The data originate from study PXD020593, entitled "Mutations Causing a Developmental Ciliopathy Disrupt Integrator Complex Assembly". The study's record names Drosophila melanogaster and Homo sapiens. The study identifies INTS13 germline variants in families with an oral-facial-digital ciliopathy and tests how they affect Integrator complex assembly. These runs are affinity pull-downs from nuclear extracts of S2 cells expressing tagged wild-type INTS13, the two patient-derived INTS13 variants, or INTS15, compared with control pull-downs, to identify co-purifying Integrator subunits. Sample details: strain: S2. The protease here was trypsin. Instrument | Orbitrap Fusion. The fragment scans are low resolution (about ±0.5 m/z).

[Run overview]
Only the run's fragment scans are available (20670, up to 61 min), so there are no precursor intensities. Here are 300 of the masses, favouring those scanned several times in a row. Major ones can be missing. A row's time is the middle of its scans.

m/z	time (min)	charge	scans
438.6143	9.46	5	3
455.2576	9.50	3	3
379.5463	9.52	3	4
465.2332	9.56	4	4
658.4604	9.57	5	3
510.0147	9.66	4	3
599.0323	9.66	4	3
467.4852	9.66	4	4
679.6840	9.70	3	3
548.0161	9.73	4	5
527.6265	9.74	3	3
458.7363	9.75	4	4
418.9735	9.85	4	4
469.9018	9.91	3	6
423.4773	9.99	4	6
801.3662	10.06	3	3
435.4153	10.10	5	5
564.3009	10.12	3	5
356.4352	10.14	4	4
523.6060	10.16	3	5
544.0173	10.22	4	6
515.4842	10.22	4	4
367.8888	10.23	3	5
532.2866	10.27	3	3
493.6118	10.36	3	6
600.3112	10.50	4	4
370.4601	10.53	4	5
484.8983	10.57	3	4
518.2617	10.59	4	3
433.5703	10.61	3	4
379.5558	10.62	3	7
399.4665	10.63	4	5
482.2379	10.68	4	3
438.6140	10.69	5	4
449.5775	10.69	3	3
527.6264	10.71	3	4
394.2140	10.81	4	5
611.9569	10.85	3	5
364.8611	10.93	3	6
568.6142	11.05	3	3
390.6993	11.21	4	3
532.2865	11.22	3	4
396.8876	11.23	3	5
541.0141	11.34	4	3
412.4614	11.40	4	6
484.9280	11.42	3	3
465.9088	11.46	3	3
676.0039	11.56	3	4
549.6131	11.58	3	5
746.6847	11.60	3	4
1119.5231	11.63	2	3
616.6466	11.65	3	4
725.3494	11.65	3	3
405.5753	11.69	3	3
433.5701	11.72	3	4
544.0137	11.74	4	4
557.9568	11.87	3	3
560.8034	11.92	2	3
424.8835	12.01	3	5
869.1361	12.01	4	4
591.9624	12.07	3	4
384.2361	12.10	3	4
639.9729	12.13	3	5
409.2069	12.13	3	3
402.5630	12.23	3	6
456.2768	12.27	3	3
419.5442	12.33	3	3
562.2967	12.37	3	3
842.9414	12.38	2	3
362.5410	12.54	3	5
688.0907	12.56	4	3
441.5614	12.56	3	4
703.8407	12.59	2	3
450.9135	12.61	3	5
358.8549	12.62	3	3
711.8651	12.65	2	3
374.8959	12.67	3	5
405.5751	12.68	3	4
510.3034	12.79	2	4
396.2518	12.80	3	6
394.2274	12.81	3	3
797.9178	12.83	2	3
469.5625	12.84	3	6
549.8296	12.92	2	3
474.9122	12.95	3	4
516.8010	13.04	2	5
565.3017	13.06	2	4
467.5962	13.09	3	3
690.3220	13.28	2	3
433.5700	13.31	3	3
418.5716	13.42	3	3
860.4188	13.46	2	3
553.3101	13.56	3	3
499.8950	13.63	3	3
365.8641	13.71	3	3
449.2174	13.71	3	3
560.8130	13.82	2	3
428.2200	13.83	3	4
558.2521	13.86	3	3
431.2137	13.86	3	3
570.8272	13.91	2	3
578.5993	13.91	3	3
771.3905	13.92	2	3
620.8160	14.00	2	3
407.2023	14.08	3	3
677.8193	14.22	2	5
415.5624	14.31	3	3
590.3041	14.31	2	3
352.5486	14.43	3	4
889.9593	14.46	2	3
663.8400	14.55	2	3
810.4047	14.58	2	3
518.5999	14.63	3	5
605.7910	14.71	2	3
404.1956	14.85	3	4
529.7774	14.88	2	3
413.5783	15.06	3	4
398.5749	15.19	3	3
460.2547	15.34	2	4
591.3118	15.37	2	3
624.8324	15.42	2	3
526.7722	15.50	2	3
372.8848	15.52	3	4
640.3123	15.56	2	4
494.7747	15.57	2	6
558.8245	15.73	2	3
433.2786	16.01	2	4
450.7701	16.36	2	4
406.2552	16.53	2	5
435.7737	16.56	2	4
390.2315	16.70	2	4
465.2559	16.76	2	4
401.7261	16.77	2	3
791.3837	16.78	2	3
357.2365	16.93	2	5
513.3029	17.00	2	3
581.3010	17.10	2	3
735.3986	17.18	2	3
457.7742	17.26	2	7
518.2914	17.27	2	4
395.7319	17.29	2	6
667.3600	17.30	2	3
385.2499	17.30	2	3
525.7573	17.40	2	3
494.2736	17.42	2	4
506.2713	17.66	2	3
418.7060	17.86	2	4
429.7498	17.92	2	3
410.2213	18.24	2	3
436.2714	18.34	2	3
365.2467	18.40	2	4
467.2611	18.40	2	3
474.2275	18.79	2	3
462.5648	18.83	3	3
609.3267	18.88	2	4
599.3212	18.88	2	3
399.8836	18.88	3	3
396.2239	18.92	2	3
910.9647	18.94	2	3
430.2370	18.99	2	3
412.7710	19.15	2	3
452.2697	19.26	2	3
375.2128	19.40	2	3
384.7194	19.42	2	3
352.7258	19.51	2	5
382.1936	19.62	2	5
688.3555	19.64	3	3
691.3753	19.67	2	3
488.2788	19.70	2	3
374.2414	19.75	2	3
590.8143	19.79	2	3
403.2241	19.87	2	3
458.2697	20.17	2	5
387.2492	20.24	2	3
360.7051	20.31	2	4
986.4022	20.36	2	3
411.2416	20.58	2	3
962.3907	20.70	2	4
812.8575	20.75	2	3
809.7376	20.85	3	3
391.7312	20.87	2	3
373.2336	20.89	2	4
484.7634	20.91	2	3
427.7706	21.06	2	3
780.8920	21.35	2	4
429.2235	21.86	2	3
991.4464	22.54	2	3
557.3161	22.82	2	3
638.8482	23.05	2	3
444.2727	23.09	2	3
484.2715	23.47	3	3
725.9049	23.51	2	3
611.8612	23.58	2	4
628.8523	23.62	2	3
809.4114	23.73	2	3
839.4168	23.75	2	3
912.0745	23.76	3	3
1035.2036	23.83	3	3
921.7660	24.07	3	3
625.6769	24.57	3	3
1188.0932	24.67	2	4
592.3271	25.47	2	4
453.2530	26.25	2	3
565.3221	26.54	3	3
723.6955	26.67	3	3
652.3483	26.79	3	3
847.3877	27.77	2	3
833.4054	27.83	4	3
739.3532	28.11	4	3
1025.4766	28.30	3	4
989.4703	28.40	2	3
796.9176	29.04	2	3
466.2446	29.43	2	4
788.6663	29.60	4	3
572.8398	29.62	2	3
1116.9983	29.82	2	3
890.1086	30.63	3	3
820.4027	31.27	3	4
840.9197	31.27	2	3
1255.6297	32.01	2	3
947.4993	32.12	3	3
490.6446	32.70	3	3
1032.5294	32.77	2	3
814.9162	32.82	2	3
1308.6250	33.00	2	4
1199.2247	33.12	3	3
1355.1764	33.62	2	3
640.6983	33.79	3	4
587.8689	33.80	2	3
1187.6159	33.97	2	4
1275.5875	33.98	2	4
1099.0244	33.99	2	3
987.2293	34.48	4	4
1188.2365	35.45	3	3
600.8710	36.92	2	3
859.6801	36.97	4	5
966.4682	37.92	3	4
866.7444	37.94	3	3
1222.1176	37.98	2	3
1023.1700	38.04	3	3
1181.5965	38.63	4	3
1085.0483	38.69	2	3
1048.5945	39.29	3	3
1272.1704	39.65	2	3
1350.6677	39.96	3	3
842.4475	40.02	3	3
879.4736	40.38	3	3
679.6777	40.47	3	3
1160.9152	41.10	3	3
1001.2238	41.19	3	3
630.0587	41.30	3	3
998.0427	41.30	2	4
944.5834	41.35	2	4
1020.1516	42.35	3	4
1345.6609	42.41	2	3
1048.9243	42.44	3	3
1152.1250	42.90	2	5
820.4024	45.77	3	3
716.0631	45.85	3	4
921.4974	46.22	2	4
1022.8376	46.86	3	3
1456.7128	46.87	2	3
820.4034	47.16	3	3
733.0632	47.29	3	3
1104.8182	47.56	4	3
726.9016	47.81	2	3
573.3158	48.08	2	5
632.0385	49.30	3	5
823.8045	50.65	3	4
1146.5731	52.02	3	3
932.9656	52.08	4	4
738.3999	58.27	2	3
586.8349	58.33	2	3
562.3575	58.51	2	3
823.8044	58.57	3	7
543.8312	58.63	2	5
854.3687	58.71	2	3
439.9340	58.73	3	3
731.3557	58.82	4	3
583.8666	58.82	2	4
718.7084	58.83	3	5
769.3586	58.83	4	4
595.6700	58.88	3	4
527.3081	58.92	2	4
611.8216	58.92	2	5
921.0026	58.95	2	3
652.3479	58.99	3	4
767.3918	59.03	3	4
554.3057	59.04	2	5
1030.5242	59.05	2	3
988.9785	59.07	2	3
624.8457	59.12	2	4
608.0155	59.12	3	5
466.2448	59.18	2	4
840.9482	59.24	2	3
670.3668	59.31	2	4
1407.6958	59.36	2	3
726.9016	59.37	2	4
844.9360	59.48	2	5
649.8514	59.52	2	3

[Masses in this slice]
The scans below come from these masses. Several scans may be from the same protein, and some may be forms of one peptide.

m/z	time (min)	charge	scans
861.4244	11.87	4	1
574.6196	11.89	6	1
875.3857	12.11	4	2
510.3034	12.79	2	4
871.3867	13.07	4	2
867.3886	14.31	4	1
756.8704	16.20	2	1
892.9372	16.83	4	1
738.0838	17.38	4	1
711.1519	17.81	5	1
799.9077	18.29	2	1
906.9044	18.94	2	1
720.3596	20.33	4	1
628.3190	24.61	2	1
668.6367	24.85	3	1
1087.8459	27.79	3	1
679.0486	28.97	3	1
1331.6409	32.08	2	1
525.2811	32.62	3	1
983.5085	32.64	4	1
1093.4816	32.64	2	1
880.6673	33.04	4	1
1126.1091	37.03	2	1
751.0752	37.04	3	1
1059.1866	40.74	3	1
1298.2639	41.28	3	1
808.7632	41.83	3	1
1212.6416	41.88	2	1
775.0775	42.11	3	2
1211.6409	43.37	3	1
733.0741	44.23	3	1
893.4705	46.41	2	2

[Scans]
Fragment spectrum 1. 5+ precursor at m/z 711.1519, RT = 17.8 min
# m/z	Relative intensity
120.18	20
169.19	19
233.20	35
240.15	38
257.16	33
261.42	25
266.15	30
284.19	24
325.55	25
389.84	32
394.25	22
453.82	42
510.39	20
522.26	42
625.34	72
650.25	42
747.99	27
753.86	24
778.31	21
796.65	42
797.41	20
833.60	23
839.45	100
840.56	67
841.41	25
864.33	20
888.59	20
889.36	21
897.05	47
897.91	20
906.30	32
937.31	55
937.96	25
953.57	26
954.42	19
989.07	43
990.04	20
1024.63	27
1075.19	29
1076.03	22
Interpreted peaks:
y2 +HK	284.19
y7	864.33
y12 2+	747.99
y15 2+ +LGQ	897.05
y16 2+ +L	953.57
y17 2+ +A	989.07
y18 2+ +A	1024.63
y19 2+ +T	1075.19
b2 +HQ	266.15
b3 +Q	394.25
b4 +Q	522.26
b5 +Q	650.25
b6 +Q	778.31
b6 2+	389.84
b7 +Q	906.30
b7 2+	453.82
b8 2+ +L	510.39
b16 2+	937.31
b7-NH3	889.36
b5 2+ or y5 2+	325.55
Putative peptide: HQQQQQQLQQQTAALLGQHEQHVTNYAMHK
Reliability: 0.99
Alternative assignments: n/a
Protein: Box A-binding factor (srp, P52172)

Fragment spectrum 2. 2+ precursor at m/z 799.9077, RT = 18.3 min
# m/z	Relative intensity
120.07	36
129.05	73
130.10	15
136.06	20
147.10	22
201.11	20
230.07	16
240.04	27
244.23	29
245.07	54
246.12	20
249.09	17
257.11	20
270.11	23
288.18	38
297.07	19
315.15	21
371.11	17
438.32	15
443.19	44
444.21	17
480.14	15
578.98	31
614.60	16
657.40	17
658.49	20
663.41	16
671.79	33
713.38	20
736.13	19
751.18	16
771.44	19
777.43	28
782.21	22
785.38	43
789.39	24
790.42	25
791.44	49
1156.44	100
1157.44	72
Interpreted peaks:
y2 +IR	288.18
y7	785.38
y10 +PNC[Carbamidomethyl]	1156.44
y10 2+	578.98
y11 2+ +W	671.79
y12 2+ +Q	736.13
b2 +KQ	257.11
b3 +W	443.19
y2-H2O	270.11
b2-NH3	240.04
b3 isotope	444.21
y10 isotope	1157.44
Putative peptide: KQWPNC[Carbamidomethyl]PTIGEIR
Reliability: 0.90
Alternative assignments: n/a
Protein: Cathepsin B, isoform A (CtsB, Q9VY87)

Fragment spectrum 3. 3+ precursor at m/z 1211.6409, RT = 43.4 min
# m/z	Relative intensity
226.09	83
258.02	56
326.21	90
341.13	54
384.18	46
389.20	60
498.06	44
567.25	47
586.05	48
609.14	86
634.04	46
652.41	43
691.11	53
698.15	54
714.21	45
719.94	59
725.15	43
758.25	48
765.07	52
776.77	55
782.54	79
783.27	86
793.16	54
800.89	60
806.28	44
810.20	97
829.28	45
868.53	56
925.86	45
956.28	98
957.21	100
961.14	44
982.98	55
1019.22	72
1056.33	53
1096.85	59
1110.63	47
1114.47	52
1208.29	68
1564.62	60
Interpreted peaks:
y3 +LEK	389.20
y7	758.25
y9 +PT	956.28
y15	1564.62
b7	810.20
Putative peptide: ENQPEVLLADIMTTELVTAPNGINLPTANAILEK
Reliability: 0.60
Alternative assignments: something else (0.40)
Protein: Inosine-5'-monophosphate dehydrogenase (ras, Q07152), if the peptide is right

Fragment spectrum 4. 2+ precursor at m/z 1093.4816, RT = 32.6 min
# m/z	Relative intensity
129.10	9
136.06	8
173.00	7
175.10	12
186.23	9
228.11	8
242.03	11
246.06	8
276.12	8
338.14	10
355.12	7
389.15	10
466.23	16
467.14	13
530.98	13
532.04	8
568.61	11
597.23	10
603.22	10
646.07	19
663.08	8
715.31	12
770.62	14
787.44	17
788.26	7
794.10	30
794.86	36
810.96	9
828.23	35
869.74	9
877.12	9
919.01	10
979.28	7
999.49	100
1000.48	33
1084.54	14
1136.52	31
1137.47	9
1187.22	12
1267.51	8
Interpreted peaks:
y1 +R	175.10
y2 +T	276.12
y3 +L	389.15
y5 +TI	603.22
y7 +AL	787.44
y9 +PD	999.49
y10 +H	1136.52
y10 2+	568.61
y11 +M	1267.51
y14 2+ +DC[Carbamidomethyl]I	828.23
b4	530.98
b5 +D	646.07
b9	1187.22
precursor-H2O 2+	1084.54
y7 isotope	788.26
y9 isotope	1000.48
y10 isotope	1137.47
Putative peptide: C[Pyro-carbamidomethyl]EEEDC[Carbamidomethyl]IMHPDALTILTR
Reliability: 0.70
Alternative assignments: something else (0.30)
Protein: RuvB-like helicase 2 (rept, Q9V3K3), if the peptide is right

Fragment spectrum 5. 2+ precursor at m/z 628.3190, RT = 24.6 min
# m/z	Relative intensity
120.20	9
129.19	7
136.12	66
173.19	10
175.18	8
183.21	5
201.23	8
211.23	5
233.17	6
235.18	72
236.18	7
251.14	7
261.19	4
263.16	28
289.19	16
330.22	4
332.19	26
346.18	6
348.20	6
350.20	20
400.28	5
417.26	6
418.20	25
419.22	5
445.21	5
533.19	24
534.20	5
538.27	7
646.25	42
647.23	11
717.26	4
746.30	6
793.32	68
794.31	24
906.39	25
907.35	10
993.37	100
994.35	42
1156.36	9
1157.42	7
Interpreted peaks:
y1 +R	175.18
y2 +N	289.19
y3 +E	418.20
y4 +D	533.19
y5 +L	646.25
y6 +F	793.32
y7 +L	906.39
y8 +S	993.37
y9 +Y	1156.36
b2 +VY	263.16
b3 +S	350.20
y3-H2O	400.28
b3-H2O	332.19
b4-H2O	445.21
a2	235.18
Imm-F	120.20
Imm-Y	136.12
y3 isotope	419.22
y4 isotope	534.20
y5 isotope	647.23
y6 isotope	794.31
y7 isotope	907.35
y8 isotope	994.35
y9 isotope	1157.42
Putative peptide: VYSLFLDENR
Reliability: 0.99
Alternative assignments: n/a
Protein: RuvB-like helicase 2 (rept, Q9V3K3)

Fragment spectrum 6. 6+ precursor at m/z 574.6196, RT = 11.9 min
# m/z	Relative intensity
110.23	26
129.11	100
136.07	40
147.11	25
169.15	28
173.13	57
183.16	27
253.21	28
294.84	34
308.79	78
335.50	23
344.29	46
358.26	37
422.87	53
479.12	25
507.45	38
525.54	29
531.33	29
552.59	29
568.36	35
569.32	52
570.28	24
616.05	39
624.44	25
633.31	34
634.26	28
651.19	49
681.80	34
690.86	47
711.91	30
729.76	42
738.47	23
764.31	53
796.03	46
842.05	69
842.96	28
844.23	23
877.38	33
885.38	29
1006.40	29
Interpreted peaks:
y1 +K	147.11
y10 2+	569.32
y11 2+ +Q	633.31
y12 2+ +D	690.86
y14 2+ +PI	796.03
y21 3+	764.31
b2 +AG	129.11
b14 2+	711.91
b16 2+ +PY	842.05
Imm-H	110.23
Imm-Y	136.07
Putative peptide: AGGENNQEKPKPTAPYVAPIDQSANHTQHTNK
Reliability: 0.90
Alternative assignments: n/a
Protein: Nuclear pore complex protein Nup153 (Nup153, Q9VXE6)

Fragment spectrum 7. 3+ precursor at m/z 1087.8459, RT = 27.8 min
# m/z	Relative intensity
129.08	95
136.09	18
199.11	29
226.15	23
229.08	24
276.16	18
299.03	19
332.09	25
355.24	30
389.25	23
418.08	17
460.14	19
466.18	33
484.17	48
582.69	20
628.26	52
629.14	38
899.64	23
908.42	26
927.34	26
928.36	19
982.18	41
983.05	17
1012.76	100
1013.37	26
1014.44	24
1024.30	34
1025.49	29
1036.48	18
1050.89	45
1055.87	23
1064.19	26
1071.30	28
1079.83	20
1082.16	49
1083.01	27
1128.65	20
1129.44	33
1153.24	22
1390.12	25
Interpreted peaks:
y4	332.09
y5 +G	389.25
y6 +A	460.14
y8 +PA	628.26
y18 2+	908.42
y19 2+ +F	982.18
y21 2+ +YM	1129.44
y27 3+	1012.76
b3 +ILK	355.24
b4 +E	484.17
y1-H2O	129.08
b4-H2O	466.18
a2	199.11
precursor-H2O 3+	1082.16
Imm-Y	136.09
Putative peptide: ILKEYQDDYMFSEITEEVERDPAAGGGAK
Reliability: 0.90
Alternative assignments: n/a
Protein: RuvB-like helicase 2 (rept, Q9V3K3)

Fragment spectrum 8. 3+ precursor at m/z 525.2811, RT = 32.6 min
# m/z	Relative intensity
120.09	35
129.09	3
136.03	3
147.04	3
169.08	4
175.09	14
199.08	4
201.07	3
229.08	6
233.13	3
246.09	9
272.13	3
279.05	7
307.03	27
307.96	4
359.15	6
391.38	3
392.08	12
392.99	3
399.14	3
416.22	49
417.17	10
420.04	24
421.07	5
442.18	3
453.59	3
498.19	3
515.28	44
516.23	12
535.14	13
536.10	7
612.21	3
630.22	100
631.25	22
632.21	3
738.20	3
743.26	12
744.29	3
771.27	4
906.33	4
Interpreted peaks:
y1 +K	147.04
y8	906.33
y1-H2O	129.09
Imm-F	120.09
Putative peptide: VDPTLAAPAMALFEK
Reliability: 0.90
Alternative assignments: n/a
Protein: Exosome complex component 10 homolog (Rrp6, Q9VFF3)

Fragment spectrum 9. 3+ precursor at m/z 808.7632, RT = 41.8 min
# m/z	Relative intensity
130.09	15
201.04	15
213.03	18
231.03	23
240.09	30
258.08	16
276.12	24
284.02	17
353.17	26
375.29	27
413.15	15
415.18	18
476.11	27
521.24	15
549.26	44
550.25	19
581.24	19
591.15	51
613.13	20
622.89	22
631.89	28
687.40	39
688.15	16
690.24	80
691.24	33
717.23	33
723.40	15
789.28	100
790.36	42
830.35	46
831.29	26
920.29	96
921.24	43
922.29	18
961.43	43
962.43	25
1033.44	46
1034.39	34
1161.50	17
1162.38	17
Interpreted peaks:
y2 +EK	276.12
y3 +V	375.29
y4 +T	476.11
y5 +D	591.15
y6 +V	690.24
y7 +V	789.28
y8 +M	920.29
y9 +L	1033.44
b2 +[Gln->pyro-Glu]-QK	240.09
b5 +PVL	549.26
b7 +PA	717.23
b8 +L	830.35
b9 +M	961.43
b11 +AE	1161.50
b11 2+	581.24
b12 2+ +T	631.89
y2-H2O	258.08
y13-H2O 2+	723.40
b12-H2O 2+	622.89
b13-H2O 2+	687.40
a5	521.24
b5 isotope	550.25
y6 isotope	691.24
y7 isotope	790.36
b8 isotope	831.29
y8 isotope	921.24
b9 isotope	962.43
y9 isotope	1034.39
Putative peptide: [Gln->pyro-Glu]-QKPVLPALMAETELMVVDTVEK
Reliability: 0.99
Alternative assignments: n/a
Protein: Exosome complex component 10 homolog (Rrp6, Q9VFF3)

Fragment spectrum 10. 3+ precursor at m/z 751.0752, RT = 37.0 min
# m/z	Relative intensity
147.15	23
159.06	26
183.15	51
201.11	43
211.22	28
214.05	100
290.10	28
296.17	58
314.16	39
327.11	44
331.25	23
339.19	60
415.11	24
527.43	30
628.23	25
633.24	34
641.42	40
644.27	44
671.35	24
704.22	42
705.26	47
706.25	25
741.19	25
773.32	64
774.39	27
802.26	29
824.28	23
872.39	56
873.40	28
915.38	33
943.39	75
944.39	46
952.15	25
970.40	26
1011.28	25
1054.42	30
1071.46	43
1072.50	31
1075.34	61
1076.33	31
Interpreted peaks:
y1 +K	147.15
y3 +LA	331.25
y6 +NAQ	644.27
y7 +E	773.32
y8 +V	872.39
y9 +A	943.39
y10 +Q	1071.46
y12 2+ +PL	641.42
y13 2+ +Q	705.26
b2 +VN	214.05
b3 +I	327.11
b5 +WD	628.23
b6 +L	741.19
b8 +TQ	970.40
b7-H2O	824.28
b17-H2O 2+	952.15
Imm-W	159.06
y7 isotope	774.39
y8 isotope	873.40
y9 isotope	944.39
y10 isotope	1072.50
Putative peptide: VNIWDLTQPLQAVENAQLAK
Reliability: 0.99
Alternative assignments: n/a
Protein: Glutamate-rich WD repeat-containing protein 1 (l(2)09851, Q8SYL1)

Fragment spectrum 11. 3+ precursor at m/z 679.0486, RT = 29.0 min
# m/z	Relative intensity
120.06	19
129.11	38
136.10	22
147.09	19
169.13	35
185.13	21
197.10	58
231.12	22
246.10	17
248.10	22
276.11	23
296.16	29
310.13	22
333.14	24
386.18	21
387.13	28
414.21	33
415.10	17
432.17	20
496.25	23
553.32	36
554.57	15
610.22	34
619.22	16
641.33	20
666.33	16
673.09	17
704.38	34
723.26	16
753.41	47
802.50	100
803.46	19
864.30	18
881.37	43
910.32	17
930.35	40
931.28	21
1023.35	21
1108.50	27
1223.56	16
Interpreted peaks:
y1 +K	147.09
y2 +V	246.10
y4 +HI	496.25
y5 +G	553.32
y6 +I	666.33
y7 +S	753.41
y8 +Q	881.37
y11 +GGI	1108.50
y12 +D	1223.56
y14 2+ +IA	704.38
y16 2+ +PV	802.50
b2 +QF	276.11
b3 +G	333.14
b4 +V	432.17
y1-H2O	129.11
b4-H2O	414.21
b6-H2O	610.22
a2	248.10
precursor-H2O 3+	673.09
Imm-F	120.06
Putative peptide: QFGVPVIADGGIQSIGHIVK
Reliability: 0.99
Alternative assignments: n/a
Protein: Inosine-5'-monophosphate dehydrogenase (ras, Q07152)

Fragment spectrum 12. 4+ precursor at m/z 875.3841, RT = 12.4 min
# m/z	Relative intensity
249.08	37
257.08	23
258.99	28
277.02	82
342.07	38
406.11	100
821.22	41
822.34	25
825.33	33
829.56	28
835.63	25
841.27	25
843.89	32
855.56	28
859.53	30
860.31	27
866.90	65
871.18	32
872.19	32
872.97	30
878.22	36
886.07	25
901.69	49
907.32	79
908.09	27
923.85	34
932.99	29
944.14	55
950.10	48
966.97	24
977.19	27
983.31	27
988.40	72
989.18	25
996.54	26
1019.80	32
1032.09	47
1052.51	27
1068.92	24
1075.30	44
Interpreted peaks:
y16 2+	988.40
y25 3+	1032.09
b2 +M[Oxidation]E	277.02
b3 +E	406.11
b2-H2O	258.99
a2	249.08
y17 2+ or y9-H2O	1052.51
precursor-H2O 4+	871.18
Putative peptide: M[Oxidation]EEM[Oxidation]DQSQQQQQQQQHQQQQHGEIMLSR
Reliability: 0.50
Alternative assignments: M[Oxidation]EEMDQSQQQQQQQQHQQQQHGEIM[Oxidation]LSR (0.30); MEEM[Oxidation]DQSQQQQQQQQHQQQQHGEIM[Oxidation]LSR (0.10)
Protein: Box A-binding factor (srp, P52172)

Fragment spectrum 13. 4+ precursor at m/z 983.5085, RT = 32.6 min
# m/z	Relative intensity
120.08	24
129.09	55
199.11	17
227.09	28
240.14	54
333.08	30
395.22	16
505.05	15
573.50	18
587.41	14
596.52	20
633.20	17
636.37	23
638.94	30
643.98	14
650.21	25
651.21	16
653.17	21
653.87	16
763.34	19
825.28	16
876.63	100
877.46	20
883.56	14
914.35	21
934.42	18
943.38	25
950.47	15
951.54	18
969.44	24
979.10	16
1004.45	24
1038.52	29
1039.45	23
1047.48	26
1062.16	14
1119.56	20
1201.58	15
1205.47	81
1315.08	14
Interpreted peaks:
y8	1038.52
y14 2+	883.56
y17 2+ +AGN	1004.45
y18 2+ +D	1062.16
y19 2+ +D	1119.56
y22 3+ +PEY	876.63
y23 3+ +L	914.35
b11 2+	596.52
b12 2+ +L	653.17
y1-H2O	129.09
b2-H2O	240.14
precursor-H2O 4+	979.10
Imm-F	120.08
y8 isotope	1039.45
Putative peptide: EKPNSLKPLALLPEYDDAGNVQSYLHPYEFELLK
Reliability: 0.90
Alternative assignments: n/a
Protein: Exosome complex component 10 homolog (Rrp6, Q9VFF3)

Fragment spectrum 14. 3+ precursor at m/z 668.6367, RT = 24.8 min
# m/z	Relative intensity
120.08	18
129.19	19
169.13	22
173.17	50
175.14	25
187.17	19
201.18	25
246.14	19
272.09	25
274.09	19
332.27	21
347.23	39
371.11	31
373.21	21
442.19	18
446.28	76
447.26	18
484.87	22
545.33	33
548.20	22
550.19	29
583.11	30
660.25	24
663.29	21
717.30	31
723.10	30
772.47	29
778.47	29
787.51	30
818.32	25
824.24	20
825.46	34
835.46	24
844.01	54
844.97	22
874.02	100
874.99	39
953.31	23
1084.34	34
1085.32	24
Interpreted peaks:
y1 +R	175.14
y4 +QNM	548.20
y6 +FE	824.24
y7 +E	953.31
y8 +M	1084.34
y13 2+	825.46
y14 2+ +P	874.02
y14 3+	583.11
y5-NH3	660.25
Imm-F	120.08
y8 isotope	1085.32
Putative peptide: SGLPAEDHLMEFEQNMR
Reliability: 0.90
Alternative assignments: n/a
Protein: DNA polymerase zeta subunit 2 (PolZ2, Q9VNE1)

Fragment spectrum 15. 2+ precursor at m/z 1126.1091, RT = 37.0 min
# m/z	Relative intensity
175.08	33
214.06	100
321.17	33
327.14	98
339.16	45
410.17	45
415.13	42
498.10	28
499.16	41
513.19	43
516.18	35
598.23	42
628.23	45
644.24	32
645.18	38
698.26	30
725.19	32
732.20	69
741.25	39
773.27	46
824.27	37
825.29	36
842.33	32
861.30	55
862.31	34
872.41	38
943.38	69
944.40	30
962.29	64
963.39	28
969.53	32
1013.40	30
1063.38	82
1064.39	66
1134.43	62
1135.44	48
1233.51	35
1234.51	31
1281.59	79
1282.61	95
Same neutral mass as scan 10, in a different charge state and at about the same time. Shared peaks include that scan's b2, b3, b5, b6, y6, y7, y8 and y9.
Interpreted peaks:
y6	644.24
y7 +E	773.27
y8 +V	872.41
y9 +A	943.38
y12 +PLQ	1281.59
b2 +VN	214.06
b3 +I	327.14
b4 +W	513.19
b5 +D	628.23
b6 +L	741.25
b7 +T	842.33
b7-H2O	824.27
y9 isotope	944.40
Putative peptide: VNIWDLTQPLQAVENAQLAK
Reliability: 0.99
Alternative assignments: n/a
Protein: Glutamate-rich WD repeat-containing protein 1 (l(2)09851, Q8SYL1)

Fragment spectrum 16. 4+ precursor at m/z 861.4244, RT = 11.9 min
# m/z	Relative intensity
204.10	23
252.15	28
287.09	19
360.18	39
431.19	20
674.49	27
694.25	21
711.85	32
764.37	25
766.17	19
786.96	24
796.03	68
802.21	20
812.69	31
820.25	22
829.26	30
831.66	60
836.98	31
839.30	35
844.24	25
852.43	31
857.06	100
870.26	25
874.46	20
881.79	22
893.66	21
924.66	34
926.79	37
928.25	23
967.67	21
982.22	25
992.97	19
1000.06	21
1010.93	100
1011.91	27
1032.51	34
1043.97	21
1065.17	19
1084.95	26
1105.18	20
Same neutral mass as scan 6, at another charge and at about the same time. Recurring here: scan 6's b14 2+, y14 2+ and y21 3+.
Interpreted peaks:
y14 2+	796.03
y15 2+ +A	831.66
y18 2+ +PYV	1010.93
y18 3+	674.49
y21 3+ +PTA	764.37
y23 3+ +PK	839.30
y26 3+ +QEK	967.67
b9	928.25
b14 2+	711.85
b18 2+	926.79
b20 2+ +PI	1032.51
b28 3+	982.22
a4	287.09
precursor-H2O 4+	857.06
Putative peptide: AGGENNQEKPKPTAPYVAPIDQSANHTQHTNK
Reliability: 0.90
Alternative assignments: n/a
Protein: Nuclear pore complex protein Nup153 (Nup153, Q9VXE6)

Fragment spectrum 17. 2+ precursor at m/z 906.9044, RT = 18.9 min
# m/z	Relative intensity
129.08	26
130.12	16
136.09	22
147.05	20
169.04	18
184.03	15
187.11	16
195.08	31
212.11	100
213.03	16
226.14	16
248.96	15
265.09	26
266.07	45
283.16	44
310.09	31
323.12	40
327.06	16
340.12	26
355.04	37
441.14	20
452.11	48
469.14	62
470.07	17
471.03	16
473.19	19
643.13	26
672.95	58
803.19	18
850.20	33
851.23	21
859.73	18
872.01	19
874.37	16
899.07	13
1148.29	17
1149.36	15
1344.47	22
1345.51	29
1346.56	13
Interpreted peaks:
y1 +K	147.05
y2 +Y	310.09
y3 +Y	473.19
y6 +C[Carbamidomethyl]GL	803.19
y7 +A	874.37
y9 +C[Carbamidomethyl]N	1148.29
y11 +PV	1344.47
y11 2+	672.95
y15 2+	850.20
b2 +NP	212.11
b3 +A	283.16
b4 +G	340.12
b5 +E	469.14
y1-H2O	129.08
b2-NH3	195.08
b3-H2O	265.09
b3-NH3	266.07
b4-NH3	323.12
b5-NH3	452.11
a2	184.03
a5	441.14
Imm-Y	136.09
b5 isotope	470.07
y9 isotope	1149.36
Putative peptide: NPAGEPVC[Carbamidomethyl]NAC[Carbamidomethyl]GLYYK
Reliability: 0.99
Alternative assignments: n/a
Protein: Box A-binding factor (srp, P52172)

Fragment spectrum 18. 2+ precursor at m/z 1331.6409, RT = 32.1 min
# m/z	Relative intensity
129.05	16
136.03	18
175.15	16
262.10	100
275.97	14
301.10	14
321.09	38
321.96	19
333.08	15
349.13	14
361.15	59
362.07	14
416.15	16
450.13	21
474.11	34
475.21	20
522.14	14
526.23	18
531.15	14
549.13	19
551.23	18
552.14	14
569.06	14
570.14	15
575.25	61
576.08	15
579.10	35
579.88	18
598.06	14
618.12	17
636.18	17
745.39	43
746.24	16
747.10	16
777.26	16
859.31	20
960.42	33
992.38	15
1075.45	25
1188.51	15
Interpreted peaks:
y1 +R	175.15
y2 +S	262.10
y3 +V	361.15
y4 +L	474.11
y5 +T	575.25
y7 +GL	745.39
y8 +N	859.31
y9 +T	960.42
y11 +NN	1188.51
b2 +GA	129.05
b4 +GY	349.13
b5 +T	450.13
b6-H2O	579.10
b7-H2O	636.18
b10-H2O	992.38
a4	321.09
Imm-Y	136.03
y3 isotope	362.07
y5 isotope	576.08
y7 isotope	746.24
Putative peptide: GAGYTFGQDISETFNNTNGLTLVSR
Reliability: 0.99
Alternative assignments: n/a
Protein: Serine/threonine-protein phosphatase PP2A (mts, P23696)

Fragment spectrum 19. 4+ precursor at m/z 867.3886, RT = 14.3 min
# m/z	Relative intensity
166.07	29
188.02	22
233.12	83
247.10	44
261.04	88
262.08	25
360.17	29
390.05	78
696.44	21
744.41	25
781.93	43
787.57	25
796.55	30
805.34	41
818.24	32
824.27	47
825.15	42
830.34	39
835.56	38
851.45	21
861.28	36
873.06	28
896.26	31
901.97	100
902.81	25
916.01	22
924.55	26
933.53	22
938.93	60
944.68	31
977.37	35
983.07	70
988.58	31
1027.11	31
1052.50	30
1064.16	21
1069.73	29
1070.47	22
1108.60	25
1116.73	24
Interpreted peaks:
y3 2+ +LSR	188.02
y7	805.34
y9 +QH	1070.47
y13 2+	796.55
y15 2+ +QQ	924.55
y16 2+ +Q	988.58
y18 2+ +QQ	1116.73
y20 3+ +QQ	830.34
y21 3+ +Q	873.06
y22 3+ +S	901.97
y23 3+ +Q	944.68
y24 3+ +D	983.07
y26 3+ +EM	1069.73
b2 +ME	261.04
b3 +E	390.05
a2	233.12
y14-H2O 2+ or b7	851.45
y17 2+ or y9-H2O	1052.50
Putative peptide: MEEMDQSQQQQQQQQHQQQQHGEIMLSR
Reliability: 0.99
Alternative assignments: n/a
Protein: Box A-binding factor (srp, P52172)

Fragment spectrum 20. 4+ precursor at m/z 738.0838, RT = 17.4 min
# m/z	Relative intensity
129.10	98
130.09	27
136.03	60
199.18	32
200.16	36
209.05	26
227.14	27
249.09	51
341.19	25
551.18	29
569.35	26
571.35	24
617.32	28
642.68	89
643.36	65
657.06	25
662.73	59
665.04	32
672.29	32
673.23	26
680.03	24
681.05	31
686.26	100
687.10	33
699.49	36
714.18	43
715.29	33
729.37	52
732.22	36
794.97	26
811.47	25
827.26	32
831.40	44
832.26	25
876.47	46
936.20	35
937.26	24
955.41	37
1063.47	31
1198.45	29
Interpreted peaks:
y4	569.35
y10 2+	617.32
y14 2+	876.47
b2 +AK	200.16
b8	811.47
y1-H2O	129.10
y4-H2O	551.18
b14 2+ or y13 2+	794.97
b11 or y19 2+	1198.45
Imm-Y	136.03
Putative peptide: AKPDAAQEEEEYNLQADFTDDHREK
Reliability: 0.90
Alternative assignments: n/a
Protein: RH42110p (Dmel\CG11123, Q7JX95)

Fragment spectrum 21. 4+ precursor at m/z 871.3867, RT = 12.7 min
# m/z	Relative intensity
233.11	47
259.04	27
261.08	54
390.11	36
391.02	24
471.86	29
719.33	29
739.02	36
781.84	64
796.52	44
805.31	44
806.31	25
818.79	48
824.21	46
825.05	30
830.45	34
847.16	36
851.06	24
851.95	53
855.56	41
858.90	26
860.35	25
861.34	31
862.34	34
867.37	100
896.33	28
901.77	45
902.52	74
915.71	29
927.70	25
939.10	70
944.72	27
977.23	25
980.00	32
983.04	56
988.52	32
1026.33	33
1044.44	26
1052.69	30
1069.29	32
Compared with scan 19, this peptide measures about 15.99 Da heavier. Shared peaks include that scan's b2, b3, y7, y13 2+, y16 2+, y22 3+, y23 3+ and y24 3+.
Interpreted peaks:
y7	805.31
y8 2+ +H	471.86
y13 2+	796.52
y14 2+ +Q	860.35
y16 2+ +QQ	988.52
y17 2+ +Q	1052.69
y22 3+	901.77
y23 3+ +Q	944.72
y24 3+ +D	983.04
b2 +ME	261.08
b3 +E	390.11
y15-H2O 2+	915.71
a2	233.11
y7 isotope	806.31
Putative peptide: MEEM[Oxidation]DQSQQQQQQQQHQQQQHGEIMLSR
Reliability: 0.90
Alternative assignments: n/a
Protein: Box A-binding factor (srp, P52172)

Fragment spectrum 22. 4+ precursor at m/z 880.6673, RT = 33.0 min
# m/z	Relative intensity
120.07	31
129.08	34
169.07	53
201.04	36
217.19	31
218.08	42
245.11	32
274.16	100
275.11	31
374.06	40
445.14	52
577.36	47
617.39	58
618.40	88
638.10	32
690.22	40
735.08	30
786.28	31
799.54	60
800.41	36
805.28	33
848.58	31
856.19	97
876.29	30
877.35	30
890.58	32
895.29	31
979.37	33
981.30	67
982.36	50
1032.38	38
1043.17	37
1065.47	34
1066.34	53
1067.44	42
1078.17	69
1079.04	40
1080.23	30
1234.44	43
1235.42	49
Interpreted peaks:
y2 +VR	274.16
y5 +TSD	577.36
y6 +L	690.22
y7 +D	805.28
y9 +SS	979.37
y10 +S	1066.34
y12 +PA	1234.44
b5	638.10
b8 +FPV	981.30
b12 2+	735.08
b13 2+ +E	799.54
b18 2+	1078.17
precursor-H2O 4+	876.29
Imm-F	120.07
b8 isotope	982.36
y10 isotope	1067.44
Putative peptide: SYHHLFPVPNFEELPFEAMPASSSDLTSDVR
Reliability: 0.90
Alternative assignments: n/a
Protein: General transcription factor IIH subunit (Ssl1, Q9VNP8)

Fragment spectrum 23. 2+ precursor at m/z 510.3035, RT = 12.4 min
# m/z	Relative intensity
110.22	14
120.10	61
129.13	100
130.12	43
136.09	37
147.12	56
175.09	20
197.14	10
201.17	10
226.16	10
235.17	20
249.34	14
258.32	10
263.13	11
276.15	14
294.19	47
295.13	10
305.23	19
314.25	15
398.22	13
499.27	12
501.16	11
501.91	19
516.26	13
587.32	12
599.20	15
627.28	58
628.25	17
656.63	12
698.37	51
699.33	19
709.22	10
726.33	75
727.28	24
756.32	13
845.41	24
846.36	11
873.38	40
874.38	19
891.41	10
Interpreted peaks: no assignments
Putative peptide: unknown

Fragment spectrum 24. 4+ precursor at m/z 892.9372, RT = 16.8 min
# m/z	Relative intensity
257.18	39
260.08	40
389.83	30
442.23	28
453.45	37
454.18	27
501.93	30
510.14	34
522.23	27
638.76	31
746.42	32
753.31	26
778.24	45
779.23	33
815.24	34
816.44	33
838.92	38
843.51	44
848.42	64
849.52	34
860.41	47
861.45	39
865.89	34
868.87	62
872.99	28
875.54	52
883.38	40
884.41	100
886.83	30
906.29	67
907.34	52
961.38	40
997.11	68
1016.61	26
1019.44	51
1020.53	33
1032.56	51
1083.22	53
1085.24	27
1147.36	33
Interpreted peaks:
y4	501.93
y14 2+	848.42
y16 2+ +LL	961.38
y17 2+ +A	997.11
y18 2+ +A	1032.56
y19 2+ +T	1083.22
b4	522.23
b6 +QQ	778.24
b6 2+	389.83
b7 +Q	906.29
b7 2+	454.18
b8 +L	1019.44
b8 2+	510.14
b12 2+	753.31
b9 or y20 2+	1147.36
b8 isotope	1020.53
Putative peptide: HQQQQQQLQQQTAALLGQHEQHVTNYAM[Oxidation]HK as its M+1 isotope
Reliability: 0.80
Alternative assignments: something else (0.20)
Protein: Box A-binding factor (srp, P52172), if the peptide is right

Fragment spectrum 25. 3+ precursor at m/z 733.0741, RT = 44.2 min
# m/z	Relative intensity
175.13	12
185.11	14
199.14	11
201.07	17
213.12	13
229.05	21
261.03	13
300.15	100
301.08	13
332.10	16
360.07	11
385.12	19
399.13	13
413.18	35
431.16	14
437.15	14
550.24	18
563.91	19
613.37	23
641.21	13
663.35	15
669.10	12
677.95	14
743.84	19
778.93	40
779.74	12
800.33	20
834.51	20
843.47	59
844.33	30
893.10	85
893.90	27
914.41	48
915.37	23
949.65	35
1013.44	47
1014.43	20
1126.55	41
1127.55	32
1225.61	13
Interpreted peaks:
y1 +R	175.13
y3 +YV	437.15
y4 +L	550.24
y5 +I	663.35
y5 2+	332.10
y6 +H	800.33
y7 +N	914.41
y8 +V	1013.44
y9 +L	1126.55
y9 2+	563.91
y10 +V	1225.61
y10 2+	613.37
y11 2+ +E	677.95
y12 2+ +M	743.84
y13 2+ +A	778.93
y14 2+ +E	843.47
y15 2+ +V	893.10
y16 2+ +I	949.65
b3 +ADI	300.15
b4 +I	413.18
b6 +VE	641.21
y14-H2O 2+	834.51
a4	385.12
y7 isotope	915.37
y8 isotope	1014.43
y9 isotope	1127.55
Putative peptide: ADIIVEAMEVLVNHILYVR
Reliability: 0.99
Alternative assignments: n/a
Protein: DNA polymerase zeta subunit 2 (PolZ2, Q9VNE1)

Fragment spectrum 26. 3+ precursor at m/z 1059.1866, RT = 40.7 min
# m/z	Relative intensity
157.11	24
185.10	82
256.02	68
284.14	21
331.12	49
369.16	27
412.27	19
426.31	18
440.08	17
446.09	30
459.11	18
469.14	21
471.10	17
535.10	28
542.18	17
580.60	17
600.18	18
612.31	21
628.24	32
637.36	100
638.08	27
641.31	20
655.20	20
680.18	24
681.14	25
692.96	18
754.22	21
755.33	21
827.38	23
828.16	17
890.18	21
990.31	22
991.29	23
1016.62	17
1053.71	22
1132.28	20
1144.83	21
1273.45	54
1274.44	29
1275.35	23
Interpreted peaks:
y3 +GVR	331.12
y4 +D	446.09
y6 +FS	680.18
y7 +F	827.38
y8 +Y	990.31
y11 +PGE	1273.45
b3 +AIA	256.02
b4 +L	369.16
b8	655.20
b9 +V	754.22
b22-H2O 2+	991.29
a6	469.14
b2 or b4 2+	185.10
y11 2+ or b14 2+	637.36
y11 isotope	1274.44
Putative peptide: AIALGASAVMMGSLLAGTSEAPGEYFFSDGVR
Reliability: 0.90
Alternative assignments: n/a
Protein: Inosine-5'-monophosphate dehydrogenase (ras, Q07152)

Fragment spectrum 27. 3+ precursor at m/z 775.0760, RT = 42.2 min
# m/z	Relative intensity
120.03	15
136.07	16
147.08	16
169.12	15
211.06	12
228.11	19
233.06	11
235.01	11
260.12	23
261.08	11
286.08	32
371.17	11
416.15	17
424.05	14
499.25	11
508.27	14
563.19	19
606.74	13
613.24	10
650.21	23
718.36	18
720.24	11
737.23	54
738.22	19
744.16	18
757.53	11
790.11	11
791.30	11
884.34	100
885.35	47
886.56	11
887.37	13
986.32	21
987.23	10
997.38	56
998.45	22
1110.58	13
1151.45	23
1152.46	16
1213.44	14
Interpreted peaks:
y1 +K	147.08
y2 +L	260.12
y4 +GV	416.15
y5 +F	563.19
y6 +S	650.21
y7 +S	737.23
y8 +F	884.34
y9 +I	997.38
y9 2+	499.25
y10 +I	1110.58
b2 +LN	228.11
b4 +PV	424.05
b7 2+ +TTD	371.17
b11	1213.44
b2-NH3	211.06
b5-NH3	508.27
b13 2+ or y7-NH3	720.24
Imm-F	120.03
y7 isotope	738.22
y8 isotope	885.35
y9 isotope	998.45
Putative peptide: LNPVTTDDDLEIIFSSFGVLK
Reliability: 0.99
Alternative assignments: n/a
Protein: Peptidyl-prolyl cis-trans isomerase (Ppil4, Q9XYZ6)

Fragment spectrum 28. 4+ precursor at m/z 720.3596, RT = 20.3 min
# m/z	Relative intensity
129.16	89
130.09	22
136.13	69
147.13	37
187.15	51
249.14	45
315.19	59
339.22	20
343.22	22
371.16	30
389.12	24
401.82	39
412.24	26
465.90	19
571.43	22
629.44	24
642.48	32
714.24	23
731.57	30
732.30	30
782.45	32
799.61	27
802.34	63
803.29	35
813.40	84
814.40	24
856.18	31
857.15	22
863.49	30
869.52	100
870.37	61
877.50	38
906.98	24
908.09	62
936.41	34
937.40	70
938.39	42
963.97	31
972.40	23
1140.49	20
Interpreted peaks:
y1 +K	147.13
y3 +PA	315.19
y8	802.34
y8 2+	401.82
y9 2+ +K	465.90
y11 +PL	1140.49
y17 3+	629.44
b6	714.24
b8 +AA	856.18
b13 2+	731.57
b14 2+ +Y	813.40
y1-H2O	129.16
Imm-Y	136.13
y8 isotope	803.29
Putative peptide: SC[Carbamidomethyl]THEVAAHPDQEYIPLKPFSGVPAK
Reliability: 0.90
Alternative assignments: n/a
Protein: RNA helicase (Mtr4, Q9Y134)

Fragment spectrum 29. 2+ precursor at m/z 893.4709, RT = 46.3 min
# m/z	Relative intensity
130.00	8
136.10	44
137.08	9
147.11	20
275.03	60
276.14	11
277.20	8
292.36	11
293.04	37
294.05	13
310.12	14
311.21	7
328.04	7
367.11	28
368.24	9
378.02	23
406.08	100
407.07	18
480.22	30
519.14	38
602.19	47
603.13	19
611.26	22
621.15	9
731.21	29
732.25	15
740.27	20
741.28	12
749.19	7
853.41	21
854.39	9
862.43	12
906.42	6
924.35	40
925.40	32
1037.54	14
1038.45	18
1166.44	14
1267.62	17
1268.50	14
Interpreted peaks:
y1 +K	147.11
y2 +Y	310.12
y3 +G	367.11
y4 +L	480.22
y5 +M	611.26
y6 +E	740.27
y7 +L	853.41
y8 +A	924.35
y9 +I	1037.54
y10 +E	1166.44
y11 +T	1267.62
b1 +[Acetyl]-S	130.00
b2 +Y	293.04
b3 +L	406.08
b4 +L	519.14
b6 +TE	749.19
b7 +I	862.43
y8-H2O	906.42
b2-H2O	275.03
b5-H2O	602.19
b6-H2O	731.21
a3	378.02
Imm-Y	136.10
y3 isotope	368.24
b3 isotope	407.07
b5-H2O isotope	603.13
b6-H2O isotope	732.25
y6 isotope	741.28
y7 isotope	854.39
y11 isotope	1268.50
Putative peptide: [Acetyl]-SYLLTEIALEMLGYK
Reliability: 0.99
Alternative assignments: n/a
Protein: Uncharacterized protein, isoform C (Dmel\CG34179, X2J753)

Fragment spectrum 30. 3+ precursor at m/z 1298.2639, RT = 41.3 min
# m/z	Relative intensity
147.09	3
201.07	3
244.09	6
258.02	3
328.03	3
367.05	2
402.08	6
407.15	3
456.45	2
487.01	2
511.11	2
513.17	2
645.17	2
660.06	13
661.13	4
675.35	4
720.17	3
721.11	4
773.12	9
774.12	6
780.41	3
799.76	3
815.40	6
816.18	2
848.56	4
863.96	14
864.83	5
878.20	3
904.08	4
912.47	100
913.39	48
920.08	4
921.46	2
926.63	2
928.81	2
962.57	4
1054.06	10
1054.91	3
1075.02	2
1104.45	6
Interpreted peaks:
y1 +K	147.09
y8	720.17
y16 2+	815.40
y17 2+ +P	863.96
y18 2+ +P	912.47
y21 2+ +PSV	1054.06
y22 2+ +T	1104.45
b3 +[Acetyl]-MDI	402.08
b5 +EE	660.06
b6 +L	773.12
b7 +F	920.08
b5 isotope	661.13
Putative peptide: [Acetyl]-MDIEELFDC[Carbamidomethyl]FDEVTPSVPPPALNQEEKPSGSSASK
Reliability: 0.90
Alternative assignments: n/a
Protein: RNA helicase (Mtr4, Q9Y134)

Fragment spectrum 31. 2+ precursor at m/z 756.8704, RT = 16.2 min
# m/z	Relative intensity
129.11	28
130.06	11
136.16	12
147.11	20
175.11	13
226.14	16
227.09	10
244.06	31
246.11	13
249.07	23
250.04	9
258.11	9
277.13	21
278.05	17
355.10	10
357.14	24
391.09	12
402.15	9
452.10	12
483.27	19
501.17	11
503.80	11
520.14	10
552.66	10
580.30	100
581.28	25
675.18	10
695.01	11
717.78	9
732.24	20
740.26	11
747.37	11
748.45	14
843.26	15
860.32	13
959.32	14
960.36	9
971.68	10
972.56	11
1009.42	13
Interpreted peaks:
y1 +K	147.11
y5	483.27
y6 +P	580.30
y10	1009.42
b2 +DQ	244.06
b3 +L	357.14
y1-H2O	129.11
b2-H2O	226.14
y6 isotope	581.28
Putative peptide: DQLM[Oxidation]SQVDPPPAAK
Reliability: 0.95
Alternative assignments: n/a
Protein: General transcription factor IIH subunit (Ssl1, Q9VNP8)

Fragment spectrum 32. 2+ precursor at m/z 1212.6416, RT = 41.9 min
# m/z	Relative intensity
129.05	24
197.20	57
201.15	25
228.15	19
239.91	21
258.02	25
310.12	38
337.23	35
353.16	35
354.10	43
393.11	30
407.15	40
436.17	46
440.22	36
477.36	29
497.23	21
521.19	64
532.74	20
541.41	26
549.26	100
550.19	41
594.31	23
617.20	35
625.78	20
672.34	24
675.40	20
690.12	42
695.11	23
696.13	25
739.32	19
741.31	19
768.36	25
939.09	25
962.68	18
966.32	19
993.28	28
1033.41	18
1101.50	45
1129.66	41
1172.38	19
Same neutral mass as scan 9, at another charge and at about the same time. Shared peaks include that scan's b2, b5, y6 and y9.
Interpreted peaks:
y6	690.12
y9 +LMV	1033.41
b2 +[Gln->pyro-Glu]-QK	239.91
b3 +P	337.23
b4 +V	436.17
b5 +L	549.26
y1-H2O	129.05
y2-H2O	258.02
y6-H2O	672.34
a5	521.19
b5 isotope	550.19
Putative peptide: [Gln->pyro-Glu]-QKPVLPALMAETELMVVDTVEK
Reliability: 0.90
Alternative assignments: n/a
Protein: Exosome complex component 10 homolog (Rrp6, Q9VFF3)

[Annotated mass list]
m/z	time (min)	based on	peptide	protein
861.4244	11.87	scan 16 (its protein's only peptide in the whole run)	AGGENNQEKPKPTAPYVAPIDQSANHTQHTNK	Nup153 (rests on one peptide)
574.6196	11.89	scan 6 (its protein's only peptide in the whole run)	AGGENNQEKPKPTAPYVAPIDQSANHTQHTNK	Nup153 (rests on one peptide)
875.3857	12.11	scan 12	M[Oxidation]EEM[Oxidation]DQSQQQQQQQQHQQQQHGEIMLSR (site uncertain)	srp
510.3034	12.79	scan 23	no label	-
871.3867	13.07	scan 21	MEEM[Oxidation]DQSQQQQQQQQHQQQQHGEIMLSR	srp
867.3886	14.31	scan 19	MEEMDQSQQQQQQQQHQQQQHGEIMLSR	srp
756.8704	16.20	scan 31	DQLM[Oxidation]SQVDPPPAAK	Ssl1
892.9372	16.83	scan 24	HQQQQQQLQQQTAALLGQHEQHVTNYAM[Oxidation]HK as its M+1 isotope (uncertain)	srp, if the peptide is right
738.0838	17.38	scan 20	AKPDAAQEEEEYNLQADFTDDHREK	RH42110p (Q7JX95)
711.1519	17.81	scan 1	HQQQQQQLQQQTAALLGQHEQHVTNYAMHK	srp
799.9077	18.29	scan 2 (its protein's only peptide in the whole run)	KQWPNC[Carbamidomethyl]PTIGEIR	CtsB (rests on one peptide)
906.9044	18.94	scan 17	NPAGEPVC[Carbamidomethyl]NAC[Carbamidomethyl]GLYYK	srp
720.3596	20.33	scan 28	SC[Carbamidomethyl]THEVAAHPDQEYIPLKPFSGVPAK	Mtr4
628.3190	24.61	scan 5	VYSLFLDENR	rept
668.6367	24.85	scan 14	SGLPAEDHLMEFEQNMR	PolZ2
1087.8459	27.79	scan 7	ILKEYQDDYMFSEITEEVERDPAAGGGAK	rept
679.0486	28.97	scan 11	QFGVPVIADGGIQSIGHIVK	ras
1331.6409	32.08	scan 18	GAGYTFGQDISETFNNTNGLTLVSR	mts
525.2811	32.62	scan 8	VDPTLAAPAMALFEK	Rrp6
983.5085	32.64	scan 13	EKPNSLKPLALLPEYDDAGNVQSYLHPYEFELLK	Rrp6
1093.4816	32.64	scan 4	C[Pyro-carbamidomethyl]EEEDC[Carbamidomethyl]IMHPDALTILTR (uncertain)	rept, if the peptide is right
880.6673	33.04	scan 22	SYHHLFPVPNFEELPFEAMPASSSDLTSDVR	Ssl1
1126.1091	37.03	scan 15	VNIWDLTQPLQAVENAQLAK	Glutamate-rich WD repeat-containing protein 1 (Q8SYL1)
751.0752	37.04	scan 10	VNIWDLTQPLQAVENAQLAK	Glutamate-rich WD repeat-containing protein 1 (Q8SYL1)
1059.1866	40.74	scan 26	AIALGASAVMMGSLLAGTSEAPGEYFFSDGVR	ras
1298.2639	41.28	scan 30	[Acetyl]-MDIEELFDC[Carbamidomethyl]FDEVTPSVPPPALNQEEKPSGSSASK	Mtr4
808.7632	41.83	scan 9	[Gln->pyro-Glu]-QKPVLPALMAETELMVVDTVEK	Rrp6
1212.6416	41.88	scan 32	[Gln->pyro-Glu]-QKPVLPALMAETELMVVDTVEK	Rrp6
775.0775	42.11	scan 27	LNPVTTDDDLEIIFSSFGVLK	Ppil4
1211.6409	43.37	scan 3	ENQPEVLLADIMTTELVTAPNGINLPTANAILEK (uncertain)	ras, if the peptide is right
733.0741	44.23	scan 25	ADIIVEAMEVLVNHILYVR	PolZ2
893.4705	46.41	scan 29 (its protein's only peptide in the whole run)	[Acetyl]-SYLLTEIALEMLGYK	Uncharacterized protein, isoform C (X2J753) (rests on one peptide)

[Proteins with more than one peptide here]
- Scans 1, 12, 17, 19 and 21: 3 peptides of Box A-binding factor (srp, P52172). These scans cover residues 817-832, 1180-1207 and 1223-1252 of its 1264 residues. Scan 24 may belong here too.
- Scans 5 and 7: 2 peptides of RuvB-like helicase 2 (rept, Q9V3K3). These scans cover residues 425-434 and 438-466 of its 481 residues. Scan 4 may belong here too.
- Scans 8, 9, 13 and 32: 3 peptides of Exosome complex component 10 homolog (Rrp6, Q9VFF3). These scans cover residues 214-247, 258-279 and 629-643 of its 900 residues.
- Scans 11 and 26: 2 peptides of Inosine-5'-monophosphate dehydrogenase (ras, Q07152). These scans cover residues 375-426 of its 537 residues. Scan 3 may belong here too.
- Scans 14 and 25: 2 peptides of DNA polymerase zeta subunit 2 (PolZ2, Q9VNE1). These scans cover residues 7-25 and 98-114 of its 198 residues.
- Scans 22 and 31: 2 peptides of General transcription factor IIH subunit (Ssl1, Q9VNP8). These scans cover residues 233-246 and 324-354 of its 438 residues.
- Scans 28 and 30: 2 peptides of RNA helicase (Mtr4, Q9Y134). These scans cover residues 1-35 and 121-146 of its 1055 residues.